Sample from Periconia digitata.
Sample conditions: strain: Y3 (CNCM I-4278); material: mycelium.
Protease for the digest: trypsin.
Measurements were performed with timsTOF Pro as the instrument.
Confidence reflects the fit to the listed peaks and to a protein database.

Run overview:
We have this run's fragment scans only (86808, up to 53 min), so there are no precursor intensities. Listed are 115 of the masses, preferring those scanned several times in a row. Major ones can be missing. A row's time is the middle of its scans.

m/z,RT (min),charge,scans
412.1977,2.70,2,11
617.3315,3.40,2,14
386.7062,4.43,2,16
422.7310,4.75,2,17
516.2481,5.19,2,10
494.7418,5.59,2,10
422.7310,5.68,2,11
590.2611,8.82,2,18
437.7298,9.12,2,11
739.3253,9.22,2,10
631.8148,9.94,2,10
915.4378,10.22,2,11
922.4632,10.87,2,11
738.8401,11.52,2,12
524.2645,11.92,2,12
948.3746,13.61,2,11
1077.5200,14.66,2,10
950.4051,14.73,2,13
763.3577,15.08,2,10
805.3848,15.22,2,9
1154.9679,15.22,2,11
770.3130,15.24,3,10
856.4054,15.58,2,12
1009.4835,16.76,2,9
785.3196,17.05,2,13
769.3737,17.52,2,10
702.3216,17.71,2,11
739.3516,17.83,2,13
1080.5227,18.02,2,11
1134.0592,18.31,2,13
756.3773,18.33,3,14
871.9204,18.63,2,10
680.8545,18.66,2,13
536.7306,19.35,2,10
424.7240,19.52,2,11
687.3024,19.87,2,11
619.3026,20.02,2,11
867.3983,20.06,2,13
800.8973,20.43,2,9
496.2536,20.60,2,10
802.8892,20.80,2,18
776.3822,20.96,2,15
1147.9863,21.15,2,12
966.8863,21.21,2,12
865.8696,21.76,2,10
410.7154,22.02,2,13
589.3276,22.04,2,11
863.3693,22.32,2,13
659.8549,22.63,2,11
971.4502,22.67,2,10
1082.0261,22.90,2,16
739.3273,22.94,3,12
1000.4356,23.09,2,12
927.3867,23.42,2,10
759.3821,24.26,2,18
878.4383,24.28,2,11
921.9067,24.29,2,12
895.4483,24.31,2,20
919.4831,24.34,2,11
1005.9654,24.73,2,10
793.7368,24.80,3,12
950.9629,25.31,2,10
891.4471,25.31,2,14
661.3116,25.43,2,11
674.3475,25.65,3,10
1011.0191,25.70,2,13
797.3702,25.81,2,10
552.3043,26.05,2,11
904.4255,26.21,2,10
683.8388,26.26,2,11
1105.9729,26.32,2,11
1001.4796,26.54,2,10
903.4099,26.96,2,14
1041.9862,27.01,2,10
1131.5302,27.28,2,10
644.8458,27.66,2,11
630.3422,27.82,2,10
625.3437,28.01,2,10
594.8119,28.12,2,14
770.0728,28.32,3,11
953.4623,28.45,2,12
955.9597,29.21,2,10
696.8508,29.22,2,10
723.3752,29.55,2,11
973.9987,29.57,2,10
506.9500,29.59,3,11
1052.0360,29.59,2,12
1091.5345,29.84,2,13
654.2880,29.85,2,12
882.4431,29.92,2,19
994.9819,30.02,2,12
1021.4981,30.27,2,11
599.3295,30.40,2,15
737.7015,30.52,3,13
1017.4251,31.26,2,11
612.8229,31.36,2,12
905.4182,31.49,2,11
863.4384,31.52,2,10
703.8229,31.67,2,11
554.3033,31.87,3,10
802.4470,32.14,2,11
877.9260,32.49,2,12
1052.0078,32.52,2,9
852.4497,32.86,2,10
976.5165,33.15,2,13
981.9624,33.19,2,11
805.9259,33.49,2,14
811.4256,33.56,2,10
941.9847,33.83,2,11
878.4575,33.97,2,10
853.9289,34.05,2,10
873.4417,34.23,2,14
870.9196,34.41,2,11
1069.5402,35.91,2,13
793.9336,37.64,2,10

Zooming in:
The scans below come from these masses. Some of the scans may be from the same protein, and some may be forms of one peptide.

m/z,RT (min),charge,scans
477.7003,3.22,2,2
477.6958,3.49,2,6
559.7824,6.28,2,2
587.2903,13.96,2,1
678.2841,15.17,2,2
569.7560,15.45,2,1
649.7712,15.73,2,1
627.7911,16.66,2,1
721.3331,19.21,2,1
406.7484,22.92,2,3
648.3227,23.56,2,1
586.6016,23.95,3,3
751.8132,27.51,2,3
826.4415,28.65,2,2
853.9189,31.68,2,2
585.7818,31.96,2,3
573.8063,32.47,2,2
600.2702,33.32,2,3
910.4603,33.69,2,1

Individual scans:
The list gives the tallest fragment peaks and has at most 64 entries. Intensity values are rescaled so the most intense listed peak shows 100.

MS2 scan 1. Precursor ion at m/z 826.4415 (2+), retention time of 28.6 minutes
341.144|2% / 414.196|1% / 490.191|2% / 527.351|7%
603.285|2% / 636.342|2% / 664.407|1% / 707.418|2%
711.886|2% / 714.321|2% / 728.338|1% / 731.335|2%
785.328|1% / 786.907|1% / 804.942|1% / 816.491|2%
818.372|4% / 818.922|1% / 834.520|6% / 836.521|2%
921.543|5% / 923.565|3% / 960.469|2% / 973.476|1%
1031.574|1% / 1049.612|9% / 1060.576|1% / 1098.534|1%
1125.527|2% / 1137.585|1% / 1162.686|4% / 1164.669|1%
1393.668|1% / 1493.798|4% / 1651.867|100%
Best hit: GTAEMLQSGLHPGLLK, near certain, 99%
Fragment ions:
| m/z | ion |
|---|---|
| 1651.87 | p |
| 1049.61 | y10 |
| 527.35 | y5 |
| 834.52 | y8 |
| 921.54 | y9 |
| 1493.80 | y14 |
| 1162.69 | y11 |
| 818.37 | b8 |
| 1125.53 | b11 |
| 711.89 | y13++ |
| 603.29 | b6 |
| 731.34 | b7 |
| 341.14 | b4-H2O |
| 490.19 | b5 |
| 714.32 | b7-NH3 |
| 664.41 | y6 |
| 1031.57 | y10-H2O |

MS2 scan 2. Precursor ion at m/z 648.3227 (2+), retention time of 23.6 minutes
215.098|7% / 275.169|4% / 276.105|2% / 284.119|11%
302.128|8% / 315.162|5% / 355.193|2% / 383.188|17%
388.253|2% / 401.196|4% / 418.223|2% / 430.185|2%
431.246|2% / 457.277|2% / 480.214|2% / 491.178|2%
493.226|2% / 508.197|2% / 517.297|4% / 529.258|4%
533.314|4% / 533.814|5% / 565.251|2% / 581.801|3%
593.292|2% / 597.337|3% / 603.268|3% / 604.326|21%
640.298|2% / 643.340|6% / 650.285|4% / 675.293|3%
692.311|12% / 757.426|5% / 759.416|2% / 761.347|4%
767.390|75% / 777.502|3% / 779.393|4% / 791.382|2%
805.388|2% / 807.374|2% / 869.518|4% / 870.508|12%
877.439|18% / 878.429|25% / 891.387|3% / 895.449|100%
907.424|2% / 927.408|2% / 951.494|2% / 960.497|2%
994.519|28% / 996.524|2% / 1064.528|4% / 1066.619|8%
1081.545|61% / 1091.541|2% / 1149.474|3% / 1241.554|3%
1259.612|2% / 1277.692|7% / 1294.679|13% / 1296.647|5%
Best hit: DVSVQYSEIAGK, near certain, 99%
Fragment ions:
| m/z | ion |
|---|---|
| 895.45 | y8 |
| 767.39 | y7 |
| 1081.55 | y10 |
| 994.52 | y9 |
| 878.43 | y8-NH3 |
| 604.33 | y6 |
| 877.44 | y8-H2O |
| 383.19 | b4-H2O |
| 692.31 | b6 |
| 284.12 | b3-H2O |
| 302.13 | b3 |
| 215.10 | b2 |
| 315.16 | int(SVQ) |
| 401.20 | b4 |
| 761.35 | b7-H2O |
| 517.30 | y5 |
| 529.26 | b5 |
| 275.17 | y3 |
| 1064.53 | y10-NH3 |
| 675.29 | b6-NH3 |
| 581.80 | y11-H2O++ |
| 508.20 | int(QYSE) |
| 493.23 | int(YSEI) |
| 388.25 | y4 |

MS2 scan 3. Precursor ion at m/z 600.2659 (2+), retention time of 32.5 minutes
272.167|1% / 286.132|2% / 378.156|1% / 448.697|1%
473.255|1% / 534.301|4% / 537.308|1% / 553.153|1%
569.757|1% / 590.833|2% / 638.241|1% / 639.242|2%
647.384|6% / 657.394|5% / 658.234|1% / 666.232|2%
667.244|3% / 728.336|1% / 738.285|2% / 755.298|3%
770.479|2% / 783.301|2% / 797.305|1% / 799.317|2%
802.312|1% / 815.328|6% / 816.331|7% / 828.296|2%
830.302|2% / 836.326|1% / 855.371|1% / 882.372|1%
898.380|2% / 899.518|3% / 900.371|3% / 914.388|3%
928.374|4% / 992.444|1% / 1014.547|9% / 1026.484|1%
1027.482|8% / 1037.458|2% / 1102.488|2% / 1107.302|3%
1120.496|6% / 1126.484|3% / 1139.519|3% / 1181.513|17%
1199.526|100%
Best hit: GDLVDLYVPR with an iron(III) ion in place of three protons (+52.911 Da); the site is not settled, very likely, 90%
Fragment ions:
| m/z | ion |
|---|---|
| 1199.53 | p |
| 1027.48 | y8 |
| 647.38 | y5 |
| 815.33 | y6 |
| 534.30 | y4 |
| 928.37 | b8 |
| 914.39 | y7 |
| 900.37 | a8 |
| 666.23 | b6 |
| 553.15 | b5 |
| 272.17 | y2 |
| 797.31 | y6-H2O |
| 448.70 | y7-H2O++ |
| 638.24 | a6 |

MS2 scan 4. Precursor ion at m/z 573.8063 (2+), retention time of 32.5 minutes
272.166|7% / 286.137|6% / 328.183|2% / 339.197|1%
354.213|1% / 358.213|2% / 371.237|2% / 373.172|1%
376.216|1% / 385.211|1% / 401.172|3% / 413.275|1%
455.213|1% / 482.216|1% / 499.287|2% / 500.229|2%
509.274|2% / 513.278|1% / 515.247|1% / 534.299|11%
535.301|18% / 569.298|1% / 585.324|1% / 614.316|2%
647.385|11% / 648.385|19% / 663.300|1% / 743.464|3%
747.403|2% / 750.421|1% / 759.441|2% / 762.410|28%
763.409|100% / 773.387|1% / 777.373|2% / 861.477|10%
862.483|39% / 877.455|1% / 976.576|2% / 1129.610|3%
Compared with scan 3, the neutral mass is about 52.92 Da lighter. Recurring here: that scan's y2, y4 and y5. Shifted by that mass: scan 3's b5 to 500.23, y6 to 762.41, y7 to 861.48.
Best hit: GDLVDLYVPR, near certain, 99%
Fragment ions:
| m/z | ion |
|---|---|
| 762.41 | y6 |
| 534.30 | y4 |
| 647.39 | y5 |
| 861.48 | y7 |
| 272.17 | y2 |
| 286.14 | b3 |
| 500.23 | b5 |
| 371.24 | y3 |
| 328.18 | int(DLV) |
| 354.21 | y3-NH3 |
| 385.21 | b4 |
| 482.22 | b5-H2O |

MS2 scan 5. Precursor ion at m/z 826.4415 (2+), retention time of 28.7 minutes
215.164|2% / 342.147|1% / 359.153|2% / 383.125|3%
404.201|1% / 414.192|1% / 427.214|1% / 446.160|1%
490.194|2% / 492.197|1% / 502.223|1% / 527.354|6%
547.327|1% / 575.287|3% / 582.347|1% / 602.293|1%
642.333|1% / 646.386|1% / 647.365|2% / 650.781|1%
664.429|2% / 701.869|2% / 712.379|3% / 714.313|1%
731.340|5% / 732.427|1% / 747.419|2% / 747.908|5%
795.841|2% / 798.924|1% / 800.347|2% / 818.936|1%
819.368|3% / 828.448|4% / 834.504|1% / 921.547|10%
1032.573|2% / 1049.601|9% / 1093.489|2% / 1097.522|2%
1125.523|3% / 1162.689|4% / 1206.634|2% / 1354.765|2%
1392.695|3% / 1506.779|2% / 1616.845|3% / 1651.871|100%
Same precursor as scan 1 and at about the same time. Shared peaks include scan 1's b5, b7, b11, y5, y8, y9, y10 and y11.
Best hit: GTAEMLQSGLHPGLLK, near certain, 99%
Fragment ions:
| m/z | ion |
|---|---|
| 1651.87 | p |
| 921.55 | y9 |
| 1049.60 | y10 |
| 527.35 | y5 |
| 731.34 | b7 |
| 1162.69 | y11 |
| 1125.52 | b11 |
| 1392.70 | b14 |
| 1032.57 | y10-NH3 |
| 490.19 | b5 |
| 647.37 | y12++ |
| 747.42 | y14++ |
| 800.35 | b8-H2O |
| 359.15 | b4 |
| 714.31 | b7-NH3 |
| 834.50 | y8 |

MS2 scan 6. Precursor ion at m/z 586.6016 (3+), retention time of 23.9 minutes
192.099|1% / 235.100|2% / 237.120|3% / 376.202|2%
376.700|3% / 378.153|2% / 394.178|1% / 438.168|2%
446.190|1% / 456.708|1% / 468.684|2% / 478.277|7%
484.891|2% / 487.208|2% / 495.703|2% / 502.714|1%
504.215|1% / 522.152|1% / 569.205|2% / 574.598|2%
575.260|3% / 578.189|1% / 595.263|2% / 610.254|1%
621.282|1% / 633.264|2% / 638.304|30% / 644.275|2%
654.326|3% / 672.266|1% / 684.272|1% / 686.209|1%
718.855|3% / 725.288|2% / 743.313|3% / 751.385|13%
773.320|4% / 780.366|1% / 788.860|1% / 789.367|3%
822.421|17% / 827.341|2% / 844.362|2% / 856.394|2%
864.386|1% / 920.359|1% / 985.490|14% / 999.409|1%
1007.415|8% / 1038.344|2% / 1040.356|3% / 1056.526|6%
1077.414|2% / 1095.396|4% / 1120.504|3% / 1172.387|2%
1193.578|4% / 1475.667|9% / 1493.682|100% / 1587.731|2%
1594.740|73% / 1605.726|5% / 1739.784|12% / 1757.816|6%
Best hit: YTGENHAYALC[Carbamidomethyl]GFVR, near certain, 99%
Fragment ions:
| m/z | ion |
|---|---|
| 1493.68 | y13 |
| 1594.74 | y14 |
| 638.30 | y5 |
| 822.42 | y7 |
| 985.49 | y8 |
| 751.39 | y6 |
| 1475.67 | y13-H2O |
| 1007.42 | b9 |
| 478.28 | y4 |
| 1056.53 | y9 |
| 773.32 | b7 |
| 1193.58 | y10 |
| 789.37 | y14-NH3++ |
| 1120.50 | b10 |
| 654.33 | y11++ |
| 237.12 | a2 |
| 718.86 | y12++ |
| 495.70 | b9-NH3++ |
| 378.15 | b7-H2O++ |
| 376.20 | y6++ |
| 684.27 | b6-H2O |
| 504.22 | b9++ |
| 788.86 | y14-H2O++ |
| 621.28 | y5-NH3 |

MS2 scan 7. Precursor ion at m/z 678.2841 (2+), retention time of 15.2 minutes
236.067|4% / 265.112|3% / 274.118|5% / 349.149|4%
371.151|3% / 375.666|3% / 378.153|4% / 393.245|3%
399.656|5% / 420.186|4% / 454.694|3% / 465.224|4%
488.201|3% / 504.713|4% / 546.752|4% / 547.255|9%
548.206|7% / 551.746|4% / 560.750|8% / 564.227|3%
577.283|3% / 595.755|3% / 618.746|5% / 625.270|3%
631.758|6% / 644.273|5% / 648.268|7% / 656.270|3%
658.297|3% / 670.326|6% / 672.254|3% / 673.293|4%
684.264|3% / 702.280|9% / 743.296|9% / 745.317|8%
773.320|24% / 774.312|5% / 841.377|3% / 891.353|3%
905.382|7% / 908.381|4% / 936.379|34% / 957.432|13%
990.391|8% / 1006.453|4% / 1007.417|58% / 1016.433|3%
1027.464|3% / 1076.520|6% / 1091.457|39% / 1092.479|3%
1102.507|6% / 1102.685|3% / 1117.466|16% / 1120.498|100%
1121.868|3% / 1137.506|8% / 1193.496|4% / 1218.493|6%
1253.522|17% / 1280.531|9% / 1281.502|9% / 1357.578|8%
Relative to scan 6, the neutral mass is about 402.23 Da lighter. Shared peaks include that scan's b7, b9 and b10. Moved by the same mass: scan 6's y5 to 236.07 (y2 here), y6 to 349.15 (y3 here), y7 to 420.19 (y4 here), y13 to 1091.46 (y10 here).
Best hit: YTGENHAYALC[Carbamidomethyl]G, near certain, 99%
Fragment ions:
| m/z | ion |
|---|---|
| 1120.50 | b10 |
| 1007.42 | b9 |
| 1091.46 | y10 |
| 936.38 | b8 |
| 773.32 | b7 |
| 1280.53 | b11 |
| 702.28 | b6 |
| 560.75 | b10++ |
| 745.32 | a7 |
| 990.39 | b9-NH3 |
| 905.38 | y8 |
| 548.21 | b5-NH3 |
| 631.76 | b11-H2O++ |
| 1102.51 | b10-H2O |
| 274.12 | int(LC[Carbamidomethyl]) |
| 349.15 | y3 |
| 551.75 | b10-H2O++ |
| 236.07 | y2 |
| 420.19 | y4 |
| 908.38 | a8 |
| 378.15 | b7-H2O++ |
| 684.26 | b6-H2O |
| 1016.43 | y9-H2O |
| 265.11 | b2 |

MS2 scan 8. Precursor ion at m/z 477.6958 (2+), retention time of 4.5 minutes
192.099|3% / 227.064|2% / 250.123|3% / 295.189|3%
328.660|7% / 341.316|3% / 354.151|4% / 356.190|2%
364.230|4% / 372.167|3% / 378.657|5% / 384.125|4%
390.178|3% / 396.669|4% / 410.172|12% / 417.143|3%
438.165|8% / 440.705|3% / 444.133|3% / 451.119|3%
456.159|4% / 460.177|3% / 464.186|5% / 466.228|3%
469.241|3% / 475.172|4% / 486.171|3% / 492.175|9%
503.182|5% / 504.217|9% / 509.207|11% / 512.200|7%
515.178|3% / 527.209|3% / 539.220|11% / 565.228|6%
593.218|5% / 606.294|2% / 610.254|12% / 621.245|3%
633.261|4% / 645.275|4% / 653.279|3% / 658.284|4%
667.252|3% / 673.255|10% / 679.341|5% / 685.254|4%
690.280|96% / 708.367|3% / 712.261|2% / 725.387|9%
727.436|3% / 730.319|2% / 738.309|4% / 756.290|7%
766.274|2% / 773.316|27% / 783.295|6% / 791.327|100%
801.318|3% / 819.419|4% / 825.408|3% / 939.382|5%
Against scan 7, this peptide measures about 401.18 Da lighter. Recurring here: scan 7's b7. Moved by the same mass: that scan's y8 to 504.22 (y4 here), y10 to 690.28 (y6 here).
Best hit: YTGENHAY, near certain, 99%
Fragment ions:
| m/z | ion |
|---|---|
| 791.33 | y7 |
| 690.28 | y6 |
| 773.32 | b7 |
| 673.26 | y6-NH3 |
| 504.22 | y4 |
| 756.29 | b7-NH3 |
| 633.26 | y5 |
| 685.25 | b6-NH3 |
| 390.18 | y3 |
| 372.17 | y3-H2O |

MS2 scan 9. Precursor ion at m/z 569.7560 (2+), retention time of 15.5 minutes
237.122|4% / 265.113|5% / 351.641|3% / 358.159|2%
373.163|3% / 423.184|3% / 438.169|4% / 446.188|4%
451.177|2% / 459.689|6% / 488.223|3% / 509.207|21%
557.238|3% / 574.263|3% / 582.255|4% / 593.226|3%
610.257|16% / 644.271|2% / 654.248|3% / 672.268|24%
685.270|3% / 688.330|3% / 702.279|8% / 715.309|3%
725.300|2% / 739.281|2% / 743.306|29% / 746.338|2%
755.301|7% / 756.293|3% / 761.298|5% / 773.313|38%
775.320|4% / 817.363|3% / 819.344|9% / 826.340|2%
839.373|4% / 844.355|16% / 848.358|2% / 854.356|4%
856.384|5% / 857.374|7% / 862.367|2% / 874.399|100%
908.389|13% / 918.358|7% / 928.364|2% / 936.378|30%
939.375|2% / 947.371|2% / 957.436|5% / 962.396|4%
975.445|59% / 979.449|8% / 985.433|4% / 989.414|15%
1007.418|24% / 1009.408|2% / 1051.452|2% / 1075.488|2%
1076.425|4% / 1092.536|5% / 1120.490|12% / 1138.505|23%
Relative to scan 8, this peptide measures about 184.12 Da heavier. The peaks in common include that scan's b7. Shifted by that mass: scan 8's y4 to 688.33 (y6 here), y5 to 817.36 (y7 here), y6 to 874.40 (y8 here), y7 to 975.45 (y9 here).
Best hit: YTGENHAYAL, near certain, 99%
Fragment ions:
| m/z | ion |
|---|---|
| 874.40 | y8 |
| 975.45 | y9 |
| 773.31 | b7 |
| 936.38 | b8 |
| 1007.42 | b9 |
| 1138.51 | p |
| 989.41 | b9-H2O |
| 702.28 | b6 |
| 918.36 | b8-H2O |
| 755.30 | b7-H2O |
| 857.37 | y8-NH3 |
| 459.69 | b8-H2O++ |
| 265.11 | b2 |
| 856.38 | y8-H2O |
| 957.44 | y9-H2O |
| 237.12 | a2 |
| 438.17 | int(GENH) |
| 423.18 | a4 |
| 817.36 | y7 |
| 488.22 | y9++ |
| 688.33 | y6 |
| 351.64 | b6++ |
| 756.29 | b7-NH3 |
| 451.18 | b4 |

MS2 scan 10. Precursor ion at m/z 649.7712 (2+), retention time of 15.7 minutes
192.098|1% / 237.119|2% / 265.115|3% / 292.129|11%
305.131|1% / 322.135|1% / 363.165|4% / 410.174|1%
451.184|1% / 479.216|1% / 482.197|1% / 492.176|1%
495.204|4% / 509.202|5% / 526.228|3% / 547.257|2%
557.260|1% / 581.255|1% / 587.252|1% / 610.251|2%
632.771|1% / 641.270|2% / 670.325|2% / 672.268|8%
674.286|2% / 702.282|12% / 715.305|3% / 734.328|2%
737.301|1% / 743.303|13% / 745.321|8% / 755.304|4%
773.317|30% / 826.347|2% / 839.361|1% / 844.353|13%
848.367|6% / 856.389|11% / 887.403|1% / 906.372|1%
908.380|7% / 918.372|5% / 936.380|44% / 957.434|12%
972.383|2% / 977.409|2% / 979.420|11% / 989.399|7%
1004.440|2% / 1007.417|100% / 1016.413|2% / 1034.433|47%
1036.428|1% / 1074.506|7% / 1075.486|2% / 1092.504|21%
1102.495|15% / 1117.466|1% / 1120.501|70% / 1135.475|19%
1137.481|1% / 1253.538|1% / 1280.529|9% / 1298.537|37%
Against scan 7, the neutral mass is about 57.03 Da lighter. Shared peaks include that scan's b2, b6, b7, b8, b9 and b10. Shifted by that mass: that scan's y3 to 292.13 (y2 here), y4 to 363.17 (y3 here), y8 to 848.37 (y7 here), y10 to 1034.43 (y9 here).
Best hit: YTGENHAYALC[Carbamidomethyl], near certain, 99%
Fragment ions:
| m/z | ion |
|---|---|
| 1007.42 | b9 |
| 1120.50 | b10 |
| 1034.43 | y9 |
| 936.38 | b8 |
| 1298.54 | p |
| 773.32 | b7 |
| 1092.50 | a10 |
| 1135.48 | y10 |
| 1102.50 | b10-H2O |
| 702.28 | b6 |
| 292.13 | y2 |
| 979.42 | a9 |
| 745.32 | a7 |
| 989.40 | b9-H2O |
| 908.38 | a8 |
| 848.37 | y7 |
| 509.20 | y9-NH3++ |
| 918.37 | b8-H2O |
| 363.17 | y3 |
| 495.20 | b9-H2O++ |
| 755.30 | b7-H2O |
| 265.12 | b2 |
| 526.23 | y4 |
| 734.33 | y6 |
| 674.29 | a6 |
| 977.41 | y8 |
| 237.12 | a2 |
| 641.27 | p-NH3++ |
| 1016.41 | y9-H2O |
| 1117.47 | y10-H2O |
| 451.18 | b4 |
| 322.14 | b3 |

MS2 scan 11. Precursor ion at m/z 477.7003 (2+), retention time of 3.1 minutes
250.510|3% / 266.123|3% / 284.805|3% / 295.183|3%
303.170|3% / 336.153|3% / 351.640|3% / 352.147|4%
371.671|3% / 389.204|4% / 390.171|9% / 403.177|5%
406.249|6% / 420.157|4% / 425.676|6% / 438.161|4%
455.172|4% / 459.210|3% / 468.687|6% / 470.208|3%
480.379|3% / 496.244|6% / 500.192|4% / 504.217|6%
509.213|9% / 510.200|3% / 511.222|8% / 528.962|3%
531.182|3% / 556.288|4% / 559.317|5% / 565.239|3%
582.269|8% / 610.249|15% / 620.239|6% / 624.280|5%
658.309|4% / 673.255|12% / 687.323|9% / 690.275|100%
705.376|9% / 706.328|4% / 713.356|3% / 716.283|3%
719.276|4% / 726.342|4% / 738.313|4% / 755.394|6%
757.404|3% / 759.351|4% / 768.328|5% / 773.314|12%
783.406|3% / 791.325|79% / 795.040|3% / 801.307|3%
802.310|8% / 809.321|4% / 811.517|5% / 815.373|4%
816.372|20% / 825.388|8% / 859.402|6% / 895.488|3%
The same precursor as scan 8. Shared peaks include that scan's b7, y3, y4, y6 and y7.
Best hit: YTGENHAY, near certain, 99%
Fragment ions:
| m/z | ion |
|---|---|
| 690.28 | y6 |
| 791.33 | y7 |
| 673.26 | y6-NH3 |
| 773.31 | b7 |
| 390.17 | y3 |
| 504.22 | y4 |
| 468.69 | p-H2O++ |
| 351.64 | b6++ |

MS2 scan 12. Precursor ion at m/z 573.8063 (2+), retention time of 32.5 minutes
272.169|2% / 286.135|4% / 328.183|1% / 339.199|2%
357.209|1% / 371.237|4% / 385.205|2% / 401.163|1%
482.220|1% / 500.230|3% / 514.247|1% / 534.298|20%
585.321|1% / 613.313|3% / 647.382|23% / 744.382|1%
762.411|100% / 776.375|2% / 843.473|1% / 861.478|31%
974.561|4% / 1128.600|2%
The same precursor as scan 4 and at about the same time. The peaks in common include that scan's b4, b5, y2, y3, y4, y5, y6 and y7.
Best hit: GDLVDLYVPR, near certain, 99%
Fragment ions:
| m/z | ion |
|---|---|
| 762.41 | y6 |
| 861.48 | y7 |
| 647.38 | y5 |
| 534.30 | y4 |
| 286.14 | b3 |
| 371.24 | y3 |
| 974.56 | y8 |
| 500.23 | b5 |
| 613.31 | b6 |
| 272.17 | y2 |
| 385.21 | b4 |
| 776.38 | b7 |
| 585.32 | a6 |
| 357.21 | a4 |
| 482.22 | b5-H2O |
| 328.18 | int(DLV) |

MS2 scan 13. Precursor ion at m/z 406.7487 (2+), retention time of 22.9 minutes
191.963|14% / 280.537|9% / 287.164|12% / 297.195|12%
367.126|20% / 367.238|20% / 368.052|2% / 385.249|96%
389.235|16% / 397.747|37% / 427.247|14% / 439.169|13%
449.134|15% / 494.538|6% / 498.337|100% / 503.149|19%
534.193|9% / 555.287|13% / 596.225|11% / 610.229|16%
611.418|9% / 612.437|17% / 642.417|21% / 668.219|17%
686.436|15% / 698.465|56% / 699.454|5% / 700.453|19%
Best hit: GGSIIPLR, near certain, 98%
Fragment ions:
| m/z | ion |
|---|---|
| 498.34 | y4 |
| 385.25 | y3 |
| 698.47 | y6 |
| 397.75 | p-H2O++ |
| 611.42 | y5 |

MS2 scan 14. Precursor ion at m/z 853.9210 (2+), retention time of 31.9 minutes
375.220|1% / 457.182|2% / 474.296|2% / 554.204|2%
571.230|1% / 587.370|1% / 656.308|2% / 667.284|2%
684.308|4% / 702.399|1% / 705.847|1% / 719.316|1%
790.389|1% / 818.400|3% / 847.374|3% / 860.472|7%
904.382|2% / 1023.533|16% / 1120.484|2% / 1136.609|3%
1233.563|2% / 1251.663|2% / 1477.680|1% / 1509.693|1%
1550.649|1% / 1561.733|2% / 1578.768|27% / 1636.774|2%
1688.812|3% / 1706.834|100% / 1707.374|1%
Best hit: AGPAC[Carbamidomethyl]NLYGTDIVDLK, near certain, 99%
Fragment ions:
| m/z | ion |
|---|---|
| 1706.83 | p |
| 1578.77 | y14 |
| 1023.53 | y9 |
| 860.47 | y8 |
| 684.31 | b7 |
| 818.40 | y15++ |
| 847.37 | b8 |
| 1136.61 | y10 |
| 667.28 | b7-NH3 |
| 474.30 | y4 |
| 554.20 | b6-NH3 |
| 1233.56 | b12 |
| 457.18 | b5 |
| 1120.48 | b11 |
| 1561.73 | y14-NH3 |
| 904.38 | b9 |
| 571.23 | b6 |
| 587.37 | y5 |
| 702.40 | y6 |
| 705.85 | y12++ |
| 375.22 | y3 |
| 719.32 | int(PAC[Carbamidomethyl]NLY) |

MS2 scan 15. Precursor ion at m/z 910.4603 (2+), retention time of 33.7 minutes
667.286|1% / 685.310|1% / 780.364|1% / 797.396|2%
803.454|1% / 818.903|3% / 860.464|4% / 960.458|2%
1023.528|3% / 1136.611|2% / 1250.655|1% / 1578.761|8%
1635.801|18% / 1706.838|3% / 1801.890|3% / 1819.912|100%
Compared with scan 14, this peptide measures about 113.08 Da heavier. The peaks in common include that scan's y8, y9, y10 and y14. Moved by the same mass: scan 14's b7 to 797.40 (b8 here), b8 to 960.46 (b9 here).
Best hit: LAGPAC[Carbamidomethyl]NLYGTDIVDLK, near certain, 99%
Fragment ions:
| m/z | ion |
|---|---|
| 1819.91 | p |
| 1635.80 | y15 |
| 1578.76 | y14 |
| 860.46 | y8 |
| 1023.53 | y9 |
| 1706.84 | y16 |
| 797.40 | b8 |
| 1136.61 | y10 |
| 960.46 | b9 |
| 803.45 | y7 |
| 667.29 | b7-NH3 |
| 1250.66 | y11 |
| 780.36 | b8-NH3 |

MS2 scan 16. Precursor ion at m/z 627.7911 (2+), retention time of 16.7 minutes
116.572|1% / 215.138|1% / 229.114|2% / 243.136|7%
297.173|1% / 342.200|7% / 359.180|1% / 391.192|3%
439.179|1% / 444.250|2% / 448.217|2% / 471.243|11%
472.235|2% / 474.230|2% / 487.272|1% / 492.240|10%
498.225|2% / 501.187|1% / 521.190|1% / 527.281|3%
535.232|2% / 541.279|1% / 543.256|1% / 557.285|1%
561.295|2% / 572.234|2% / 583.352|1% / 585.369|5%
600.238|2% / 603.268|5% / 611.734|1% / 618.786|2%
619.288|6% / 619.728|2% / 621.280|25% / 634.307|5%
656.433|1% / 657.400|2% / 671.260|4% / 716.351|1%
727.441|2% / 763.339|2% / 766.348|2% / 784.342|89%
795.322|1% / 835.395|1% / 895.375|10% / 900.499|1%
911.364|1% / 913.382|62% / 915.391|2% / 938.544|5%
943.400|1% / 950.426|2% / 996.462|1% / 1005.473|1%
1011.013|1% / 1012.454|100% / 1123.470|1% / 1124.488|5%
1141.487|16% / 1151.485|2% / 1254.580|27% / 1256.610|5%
Best hit: LEVEYETESR, near certain, 99%
Fragment ions:
| m/z | ion |
|---|---|
| 1012.45 | y8 |
| 784.34 | y6 |
| 913.38 | y7 |
| 1254.58 | p |
| 621.28 | y5 |
| 1141.49 | y9 |
| 471.24 | b4 |
| 895.38 | y7-H2O |
| 492.24 | y4 |
| 243.14 | b2 |
| 342.20 | b3 |
| 619.29 | p-NH3++ |
| 634.31 | b5 |
| 603.27 | y5-H2O |
| 391.19 | y3 |
| 618.79 | p-H2O++ |
| 474.23 | y4-H2O |
| 763.34 | b6 |
| 1123.47 | y9-H2O |
| 215.14 | a2 |

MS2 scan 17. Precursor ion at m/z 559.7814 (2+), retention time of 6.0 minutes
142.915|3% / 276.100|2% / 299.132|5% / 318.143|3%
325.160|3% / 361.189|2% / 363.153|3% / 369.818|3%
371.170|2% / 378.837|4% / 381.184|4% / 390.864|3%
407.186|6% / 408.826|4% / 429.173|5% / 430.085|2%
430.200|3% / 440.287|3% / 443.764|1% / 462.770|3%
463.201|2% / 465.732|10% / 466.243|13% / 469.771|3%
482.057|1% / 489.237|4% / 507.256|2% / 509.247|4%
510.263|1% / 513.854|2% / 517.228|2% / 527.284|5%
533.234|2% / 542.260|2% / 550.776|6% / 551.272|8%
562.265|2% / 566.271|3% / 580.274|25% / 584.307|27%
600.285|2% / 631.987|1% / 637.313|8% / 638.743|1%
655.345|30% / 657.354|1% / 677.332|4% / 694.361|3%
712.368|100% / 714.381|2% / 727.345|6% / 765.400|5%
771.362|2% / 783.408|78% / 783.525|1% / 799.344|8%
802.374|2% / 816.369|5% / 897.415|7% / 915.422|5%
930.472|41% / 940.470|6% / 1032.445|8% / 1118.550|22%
Best hit: STFAGAGSHVGK, near certain, 99%
Fragment ions:
| m/z | ion |
|---|---|
| 712.37 | y8 |
| 783.41 | y9 |
| 930.47 | y10 |
| 655.35 | y7 |
| 584.31 | y6 |
| 1118.55 | p |
| 465.73 | y10++ |
| 551.27 | p-NH3++ |
| 897.42 | b10-H2O |
| 407.19 | b4 |
| 550.78 | p-H2O++ |
| 765.40 | y9-H2O |
| 527.28 | y5 |
| 816.37 | b9 |
| 915.42 | b10 |
| 381.18 | int(GSHV) |
| 318.14 | b3-H2O |
| 694.36 | y8-H2O |
| 507.26 | y11-H2O++ |
| 517.23 | b6-H2O |
| 510.26 | y5-NH3 |

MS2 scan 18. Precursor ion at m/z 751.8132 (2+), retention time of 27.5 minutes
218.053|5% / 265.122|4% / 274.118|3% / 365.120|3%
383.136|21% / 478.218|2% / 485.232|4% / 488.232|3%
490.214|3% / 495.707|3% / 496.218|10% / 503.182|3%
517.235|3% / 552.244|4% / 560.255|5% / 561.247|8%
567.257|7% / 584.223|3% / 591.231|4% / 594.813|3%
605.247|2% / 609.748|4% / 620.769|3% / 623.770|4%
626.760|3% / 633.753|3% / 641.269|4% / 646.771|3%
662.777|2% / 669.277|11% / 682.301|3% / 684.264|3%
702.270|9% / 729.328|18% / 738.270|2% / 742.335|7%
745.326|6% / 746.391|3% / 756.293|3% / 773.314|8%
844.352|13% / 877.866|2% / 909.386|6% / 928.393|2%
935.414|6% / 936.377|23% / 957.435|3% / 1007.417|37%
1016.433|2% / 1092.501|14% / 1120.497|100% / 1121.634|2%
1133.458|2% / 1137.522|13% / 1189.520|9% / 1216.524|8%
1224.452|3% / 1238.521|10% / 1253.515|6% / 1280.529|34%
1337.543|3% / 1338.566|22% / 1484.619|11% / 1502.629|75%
Relative to scan 7, the neutral mass is about 147.06 Da heavier. The peaks in common include that scan's b6, b7, b8, b9, b10 and b11. Shifted by that mass: that scan's y3 to 496.22 (y4 here), y4 to 567.26 (y5 here), y10 to 1238.52 (y11 here).
Best hit: YTGENHAYALC[Carbamidomethyl]GF, near certain, 99%
Fragment ions:
| m/z | ion |
|---|---|
| 1120.50 | b10 |
| 1502.63 | p |
| 1007.42 | b9 |
| 1280.53 | b11 |
| 936.38 | b8 |
| 383.14 | y3 |
| 1092.50 | a10 |
| 669.28 | b12++ |
| 1238.52 | y11 |
| 496.22 | y4 |
| 702.27 | b6 |
| 773.31 | b7 |
| 567.26 | y5 |
| 745.33 | a7 |
| 552.24 | b10-NH3++ |
| 684.26 | b6-H2O |
| 1337.54 | b12 |
| 274.12 | int(LC[Carbamidomethyl]) |
| 756.29 | b7-NH3 |

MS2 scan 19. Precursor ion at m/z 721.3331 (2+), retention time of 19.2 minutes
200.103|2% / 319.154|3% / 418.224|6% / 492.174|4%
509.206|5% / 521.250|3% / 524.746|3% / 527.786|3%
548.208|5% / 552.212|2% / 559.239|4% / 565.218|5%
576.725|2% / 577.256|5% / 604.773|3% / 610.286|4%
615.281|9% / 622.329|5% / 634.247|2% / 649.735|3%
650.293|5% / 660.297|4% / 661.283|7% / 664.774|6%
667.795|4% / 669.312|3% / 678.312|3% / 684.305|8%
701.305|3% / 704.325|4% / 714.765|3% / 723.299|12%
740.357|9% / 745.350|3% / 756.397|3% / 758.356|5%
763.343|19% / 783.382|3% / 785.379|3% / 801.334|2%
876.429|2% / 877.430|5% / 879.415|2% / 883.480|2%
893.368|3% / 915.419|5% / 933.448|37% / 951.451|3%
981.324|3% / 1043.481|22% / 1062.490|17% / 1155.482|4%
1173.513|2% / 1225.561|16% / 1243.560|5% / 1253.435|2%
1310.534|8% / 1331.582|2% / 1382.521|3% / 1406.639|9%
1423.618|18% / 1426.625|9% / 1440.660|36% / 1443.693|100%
Best hit: AQAQEMVYQSMR, very likely, 90%
Fragment ions:
| m/z | ion |
|---|---|
| 1043.48 | y8 |
| 684.31 | y5 |
| 758.36 | b7 |
| 577.26 | y9-H2O++ |
| 783.38 | y6 |
| 521.25 | y4 |
| 200.10 | b2 |
Probable co-eluting peptide: TNYEGISEEVDGK, 2+, precursor 720.82. Ions: b6 678.31, y7 763.34, y8 876.43, y9 933.45, y10 1062.49, y11 1225.56

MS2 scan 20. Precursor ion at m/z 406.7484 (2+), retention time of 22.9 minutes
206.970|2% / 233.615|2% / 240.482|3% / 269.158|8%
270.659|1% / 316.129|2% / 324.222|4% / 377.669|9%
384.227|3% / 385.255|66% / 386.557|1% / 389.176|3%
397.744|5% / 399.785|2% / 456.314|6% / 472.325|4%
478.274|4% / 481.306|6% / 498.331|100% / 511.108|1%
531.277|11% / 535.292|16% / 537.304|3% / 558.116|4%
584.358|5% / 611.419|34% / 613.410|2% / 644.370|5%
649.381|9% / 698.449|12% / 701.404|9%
The same precursor as scan 13 and at about the same time. Recurring here: that scan's y3, y4, y5 and y6.
Best hit: GGSIIPLR, near certain, 98%
Fragment ions:
| m/z | ion |
|---|---|
| 498.33 | y4 |
| 385.26 | y3 |
| 611.42 | y5 |
| 698.45 | y6 |
| 481.31 | y4-NH3 |
| 397.74 | p-H2O++ |

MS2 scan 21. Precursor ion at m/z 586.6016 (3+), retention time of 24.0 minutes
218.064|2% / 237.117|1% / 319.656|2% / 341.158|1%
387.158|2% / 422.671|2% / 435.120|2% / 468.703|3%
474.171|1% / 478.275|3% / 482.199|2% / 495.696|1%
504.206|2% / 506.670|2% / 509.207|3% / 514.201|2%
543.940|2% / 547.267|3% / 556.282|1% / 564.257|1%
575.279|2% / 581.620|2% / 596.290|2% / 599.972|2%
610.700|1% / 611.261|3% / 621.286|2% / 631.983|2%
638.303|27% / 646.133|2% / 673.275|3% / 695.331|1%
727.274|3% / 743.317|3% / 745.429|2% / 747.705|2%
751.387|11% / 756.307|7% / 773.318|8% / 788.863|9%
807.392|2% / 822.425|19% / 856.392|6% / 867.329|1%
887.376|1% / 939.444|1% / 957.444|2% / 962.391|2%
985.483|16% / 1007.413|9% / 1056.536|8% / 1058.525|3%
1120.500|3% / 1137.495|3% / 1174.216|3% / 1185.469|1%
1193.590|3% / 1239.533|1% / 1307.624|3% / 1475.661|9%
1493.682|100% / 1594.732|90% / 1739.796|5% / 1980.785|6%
The same precursor as scan 6 and at about the same time. Shared peaks include that scan's y5, y6, y7, y8, y9, y10, y13 and y14.
Best hit: YTGENHAYALC[Carbamidomethyl]GFVR, near certain, 99%
Fragment ions:
| m/z | ion |
|---|---|
| 1493.68 | y13 |
| 1594.73 | y14 |
| 638.30 | y5 |
| 822.43 | y7 |
| 985.48 | y8 |
| 751.39 | y6 |
| 1475.66 | y13-H2O |
| 1007.41 | b9 |
| 788.86 | y14-H2O++ |
| 1056.54 | y9 |
| 773.32 | b7 |
| 1307.62 | y11 |
| 478.28 | y4 |
| 1193.59 | y10 |
| 1120.50 | b10 |
| 621.29 | y5-NH3 |
| 504.21 | b9++ |
| 319.66 | y5++ |
| 387.16 | b7++ |
| 495.70 | b9-NH3++ |

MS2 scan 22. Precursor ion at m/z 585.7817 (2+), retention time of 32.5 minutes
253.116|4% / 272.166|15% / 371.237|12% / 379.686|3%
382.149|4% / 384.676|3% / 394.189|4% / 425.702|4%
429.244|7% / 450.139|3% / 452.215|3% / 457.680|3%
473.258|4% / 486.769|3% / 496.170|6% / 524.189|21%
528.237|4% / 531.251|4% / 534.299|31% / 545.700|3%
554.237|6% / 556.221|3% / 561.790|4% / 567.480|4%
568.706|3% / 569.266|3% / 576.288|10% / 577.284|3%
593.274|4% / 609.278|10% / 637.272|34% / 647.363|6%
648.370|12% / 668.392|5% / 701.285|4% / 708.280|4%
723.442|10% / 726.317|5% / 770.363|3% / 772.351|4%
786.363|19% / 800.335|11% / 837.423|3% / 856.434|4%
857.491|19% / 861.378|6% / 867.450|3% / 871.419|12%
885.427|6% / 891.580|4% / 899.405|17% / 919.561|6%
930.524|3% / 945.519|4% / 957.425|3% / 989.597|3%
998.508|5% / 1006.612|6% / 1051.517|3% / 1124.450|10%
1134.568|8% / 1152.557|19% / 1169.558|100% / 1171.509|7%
Against scan 4, the neutral mass is about 23.95 Da heavier. Shared peaks include scan 4's y2, y3 and y4. Moved by the same mass: scan 4's b5 to 524.19, y6 to 786.36, y7 to 885.43.
Best hit: GDLVDLYVPR + an aluminium ion in place of three protons (+23.958 Da) (site open), very likely, 90%
Fragment ions:
| m/z | ion |
|---|---|
| 637.27 | b6 |
| 534.30 | y4 |
| 524.19 | b5 |
| 786.36 | y6 |
| 899.41 | b8 |
| 272.17 | y2 |
| 371.24 | y3 |
| 800.34 | b7 |
| 609.28 | a6 |
| 885.43 | y7 |
| 998.51 | y8 |

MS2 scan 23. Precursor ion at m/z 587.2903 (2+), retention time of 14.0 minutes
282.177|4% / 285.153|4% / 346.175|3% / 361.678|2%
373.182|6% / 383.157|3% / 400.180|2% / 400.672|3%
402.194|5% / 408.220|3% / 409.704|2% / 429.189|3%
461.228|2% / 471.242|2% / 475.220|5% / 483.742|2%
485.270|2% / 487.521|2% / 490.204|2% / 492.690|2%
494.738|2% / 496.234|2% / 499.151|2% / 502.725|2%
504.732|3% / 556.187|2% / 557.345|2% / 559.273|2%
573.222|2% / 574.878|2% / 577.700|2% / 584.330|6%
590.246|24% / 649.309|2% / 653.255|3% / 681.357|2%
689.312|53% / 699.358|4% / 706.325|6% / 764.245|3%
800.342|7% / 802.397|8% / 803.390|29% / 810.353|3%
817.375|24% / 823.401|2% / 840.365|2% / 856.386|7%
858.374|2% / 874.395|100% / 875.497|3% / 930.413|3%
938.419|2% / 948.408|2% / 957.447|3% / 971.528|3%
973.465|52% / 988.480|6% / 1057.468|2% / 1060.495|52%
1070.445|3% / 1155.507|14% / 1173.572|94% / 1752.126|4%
Best hit: ISVGQVDENGR, near certain, 99%
Fragment ions:
| m/z | ion |
|---|---|
| 874.40 | y8 |
| 1173.57 | p |
| 689.31 | y6 |
| 973.47 | y9 |
| 1060.50 | y10 |
| 817.38 | y7 |
| 590.25 | y5 |
| 800.34 | y7-NH3 |
| 856.39 | y8-H2O |
| 584.33 | b6 |
| 475.22 | y4 |
| 699.36 | b7 |
| 285.15 | int(VGQ) |
| 282.18 | b3-H2O |
| 400.67 | y7-NH3++ |
| 346.18 | y3 |
| 429.19 | y8-NH3++ |
| 681.36 | b7-H2O |
| 400.18 | y7-H2O++ |
| 573.22 | y5-NH3 |
| 485.27 | b5 |

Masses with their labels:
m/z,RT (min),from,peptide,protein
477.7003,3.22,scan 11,YTGENHAY,40S ribosomal protein S21 (A0A9W4UFA6)
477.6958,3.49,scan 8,YTGENHAY,40S ribosomal protein S21 (A0A9W4UFA6)
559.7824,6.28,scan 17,STFAGAGSHVGK,Alpha-glucosidase (A0A9W4XZ35)
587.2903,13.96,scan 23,ISVGQVDENGR,40S ribosomal protein S21 (A0A9W4UFA6)
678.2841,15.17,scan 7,YTGENHAYALC[Carbamidomethyl]G,40S ribosomal protein S21 (A0A9W4UFA6)
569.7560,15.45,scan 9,YTGENHAYAL,40S ribosomal protein S21 (A0A9W4UFA6)
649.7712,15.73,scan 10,YTGENHAYALC[Carbamidomethyl],40S ribosomal protein S21 (A0A9W4UFA6)
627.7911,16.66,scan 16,LEVEYETESR,Alpha-glucosidase (A0A9W4XZ35)
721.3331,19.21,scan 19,AQAQEMVYQSMR,Pyrroline-5-carboxylate reductase (A0A9W4UCX3)
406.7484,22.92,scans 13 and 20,GGSIIPLR,Alpha-glucosidase (A0A9W4XZ35)
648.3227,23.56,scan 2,DVSVQYSEIAGK,Alpha-glucosidase (A0A9W4XZ35)
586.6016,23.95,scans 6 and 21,YTGENHAYALC[Carbamidomethyl]GFVR,40S ribosomal protein S21 (A0A9W4UFA6)
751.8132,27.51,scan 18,YTGENHAYALC[Carbamidomethyl]GF,40S ribosomal protein S21 (A0A9W4UFA6)
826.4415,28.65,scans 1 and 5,GTAEMLQSGLHPGLLK,Pyrroline-5-carboxylate reductase (A0A9W4UCX3)
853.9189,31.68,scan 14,AGPAC[Carbamidomethyl]NLYGTDIVDLK,Alpha-glucosidase (A0A9W4XZ35)
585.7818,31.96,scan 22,GDLVDLYVPR with an aluminium ion in place of three protons (+23.958 Da) (unlocalised),40S ribosomal protein S21 (A0A9W4UFA6)
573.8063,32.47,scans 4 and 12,GDLVDLYVPR,40S ribosomal protein S21 (A0A9W4UFA6)
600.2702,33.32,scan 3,GDLVDLYVPR with an iron(III) ion in place of three protons (+52.911 Da) (unlocalised),40S ribosomal protein S21 (A0A9W4UFA6)
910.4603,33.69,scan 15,LAGPAC[Carbamidomethyl]NLYGTDIVDLK,Alpha-glucosidase (A0A9W4XZ35)

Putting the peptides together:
- Scans 1, 5 and 19: 2 peptides of Pyrroline-5-carboxylate reductase (PDIGIT_LOCUS5711, A0A9W4UCX3). These scans cover residues 221-248 of its 306 residues.
- Scans 2, 13, 14, 15, 16, 17 and 20: 6 peptides of Alpha-glucosidase (PDIGIT_LOCUS14436, A0A9W4XZ35). These scans cover residues 52-78, 257-268, 568-579 and 771-778 of its 879 residues.
- Scans 3, 4, 6, 7, 8, 9, 10, 11, 12, 18, 21, 22 and 23: 8 peptides of 40S ribosomal protein S21 (PDIGIT_LOCUS8004, A0A9W4UFA6). These scans cover residues 6-15 and 34-59 of its 86 residues.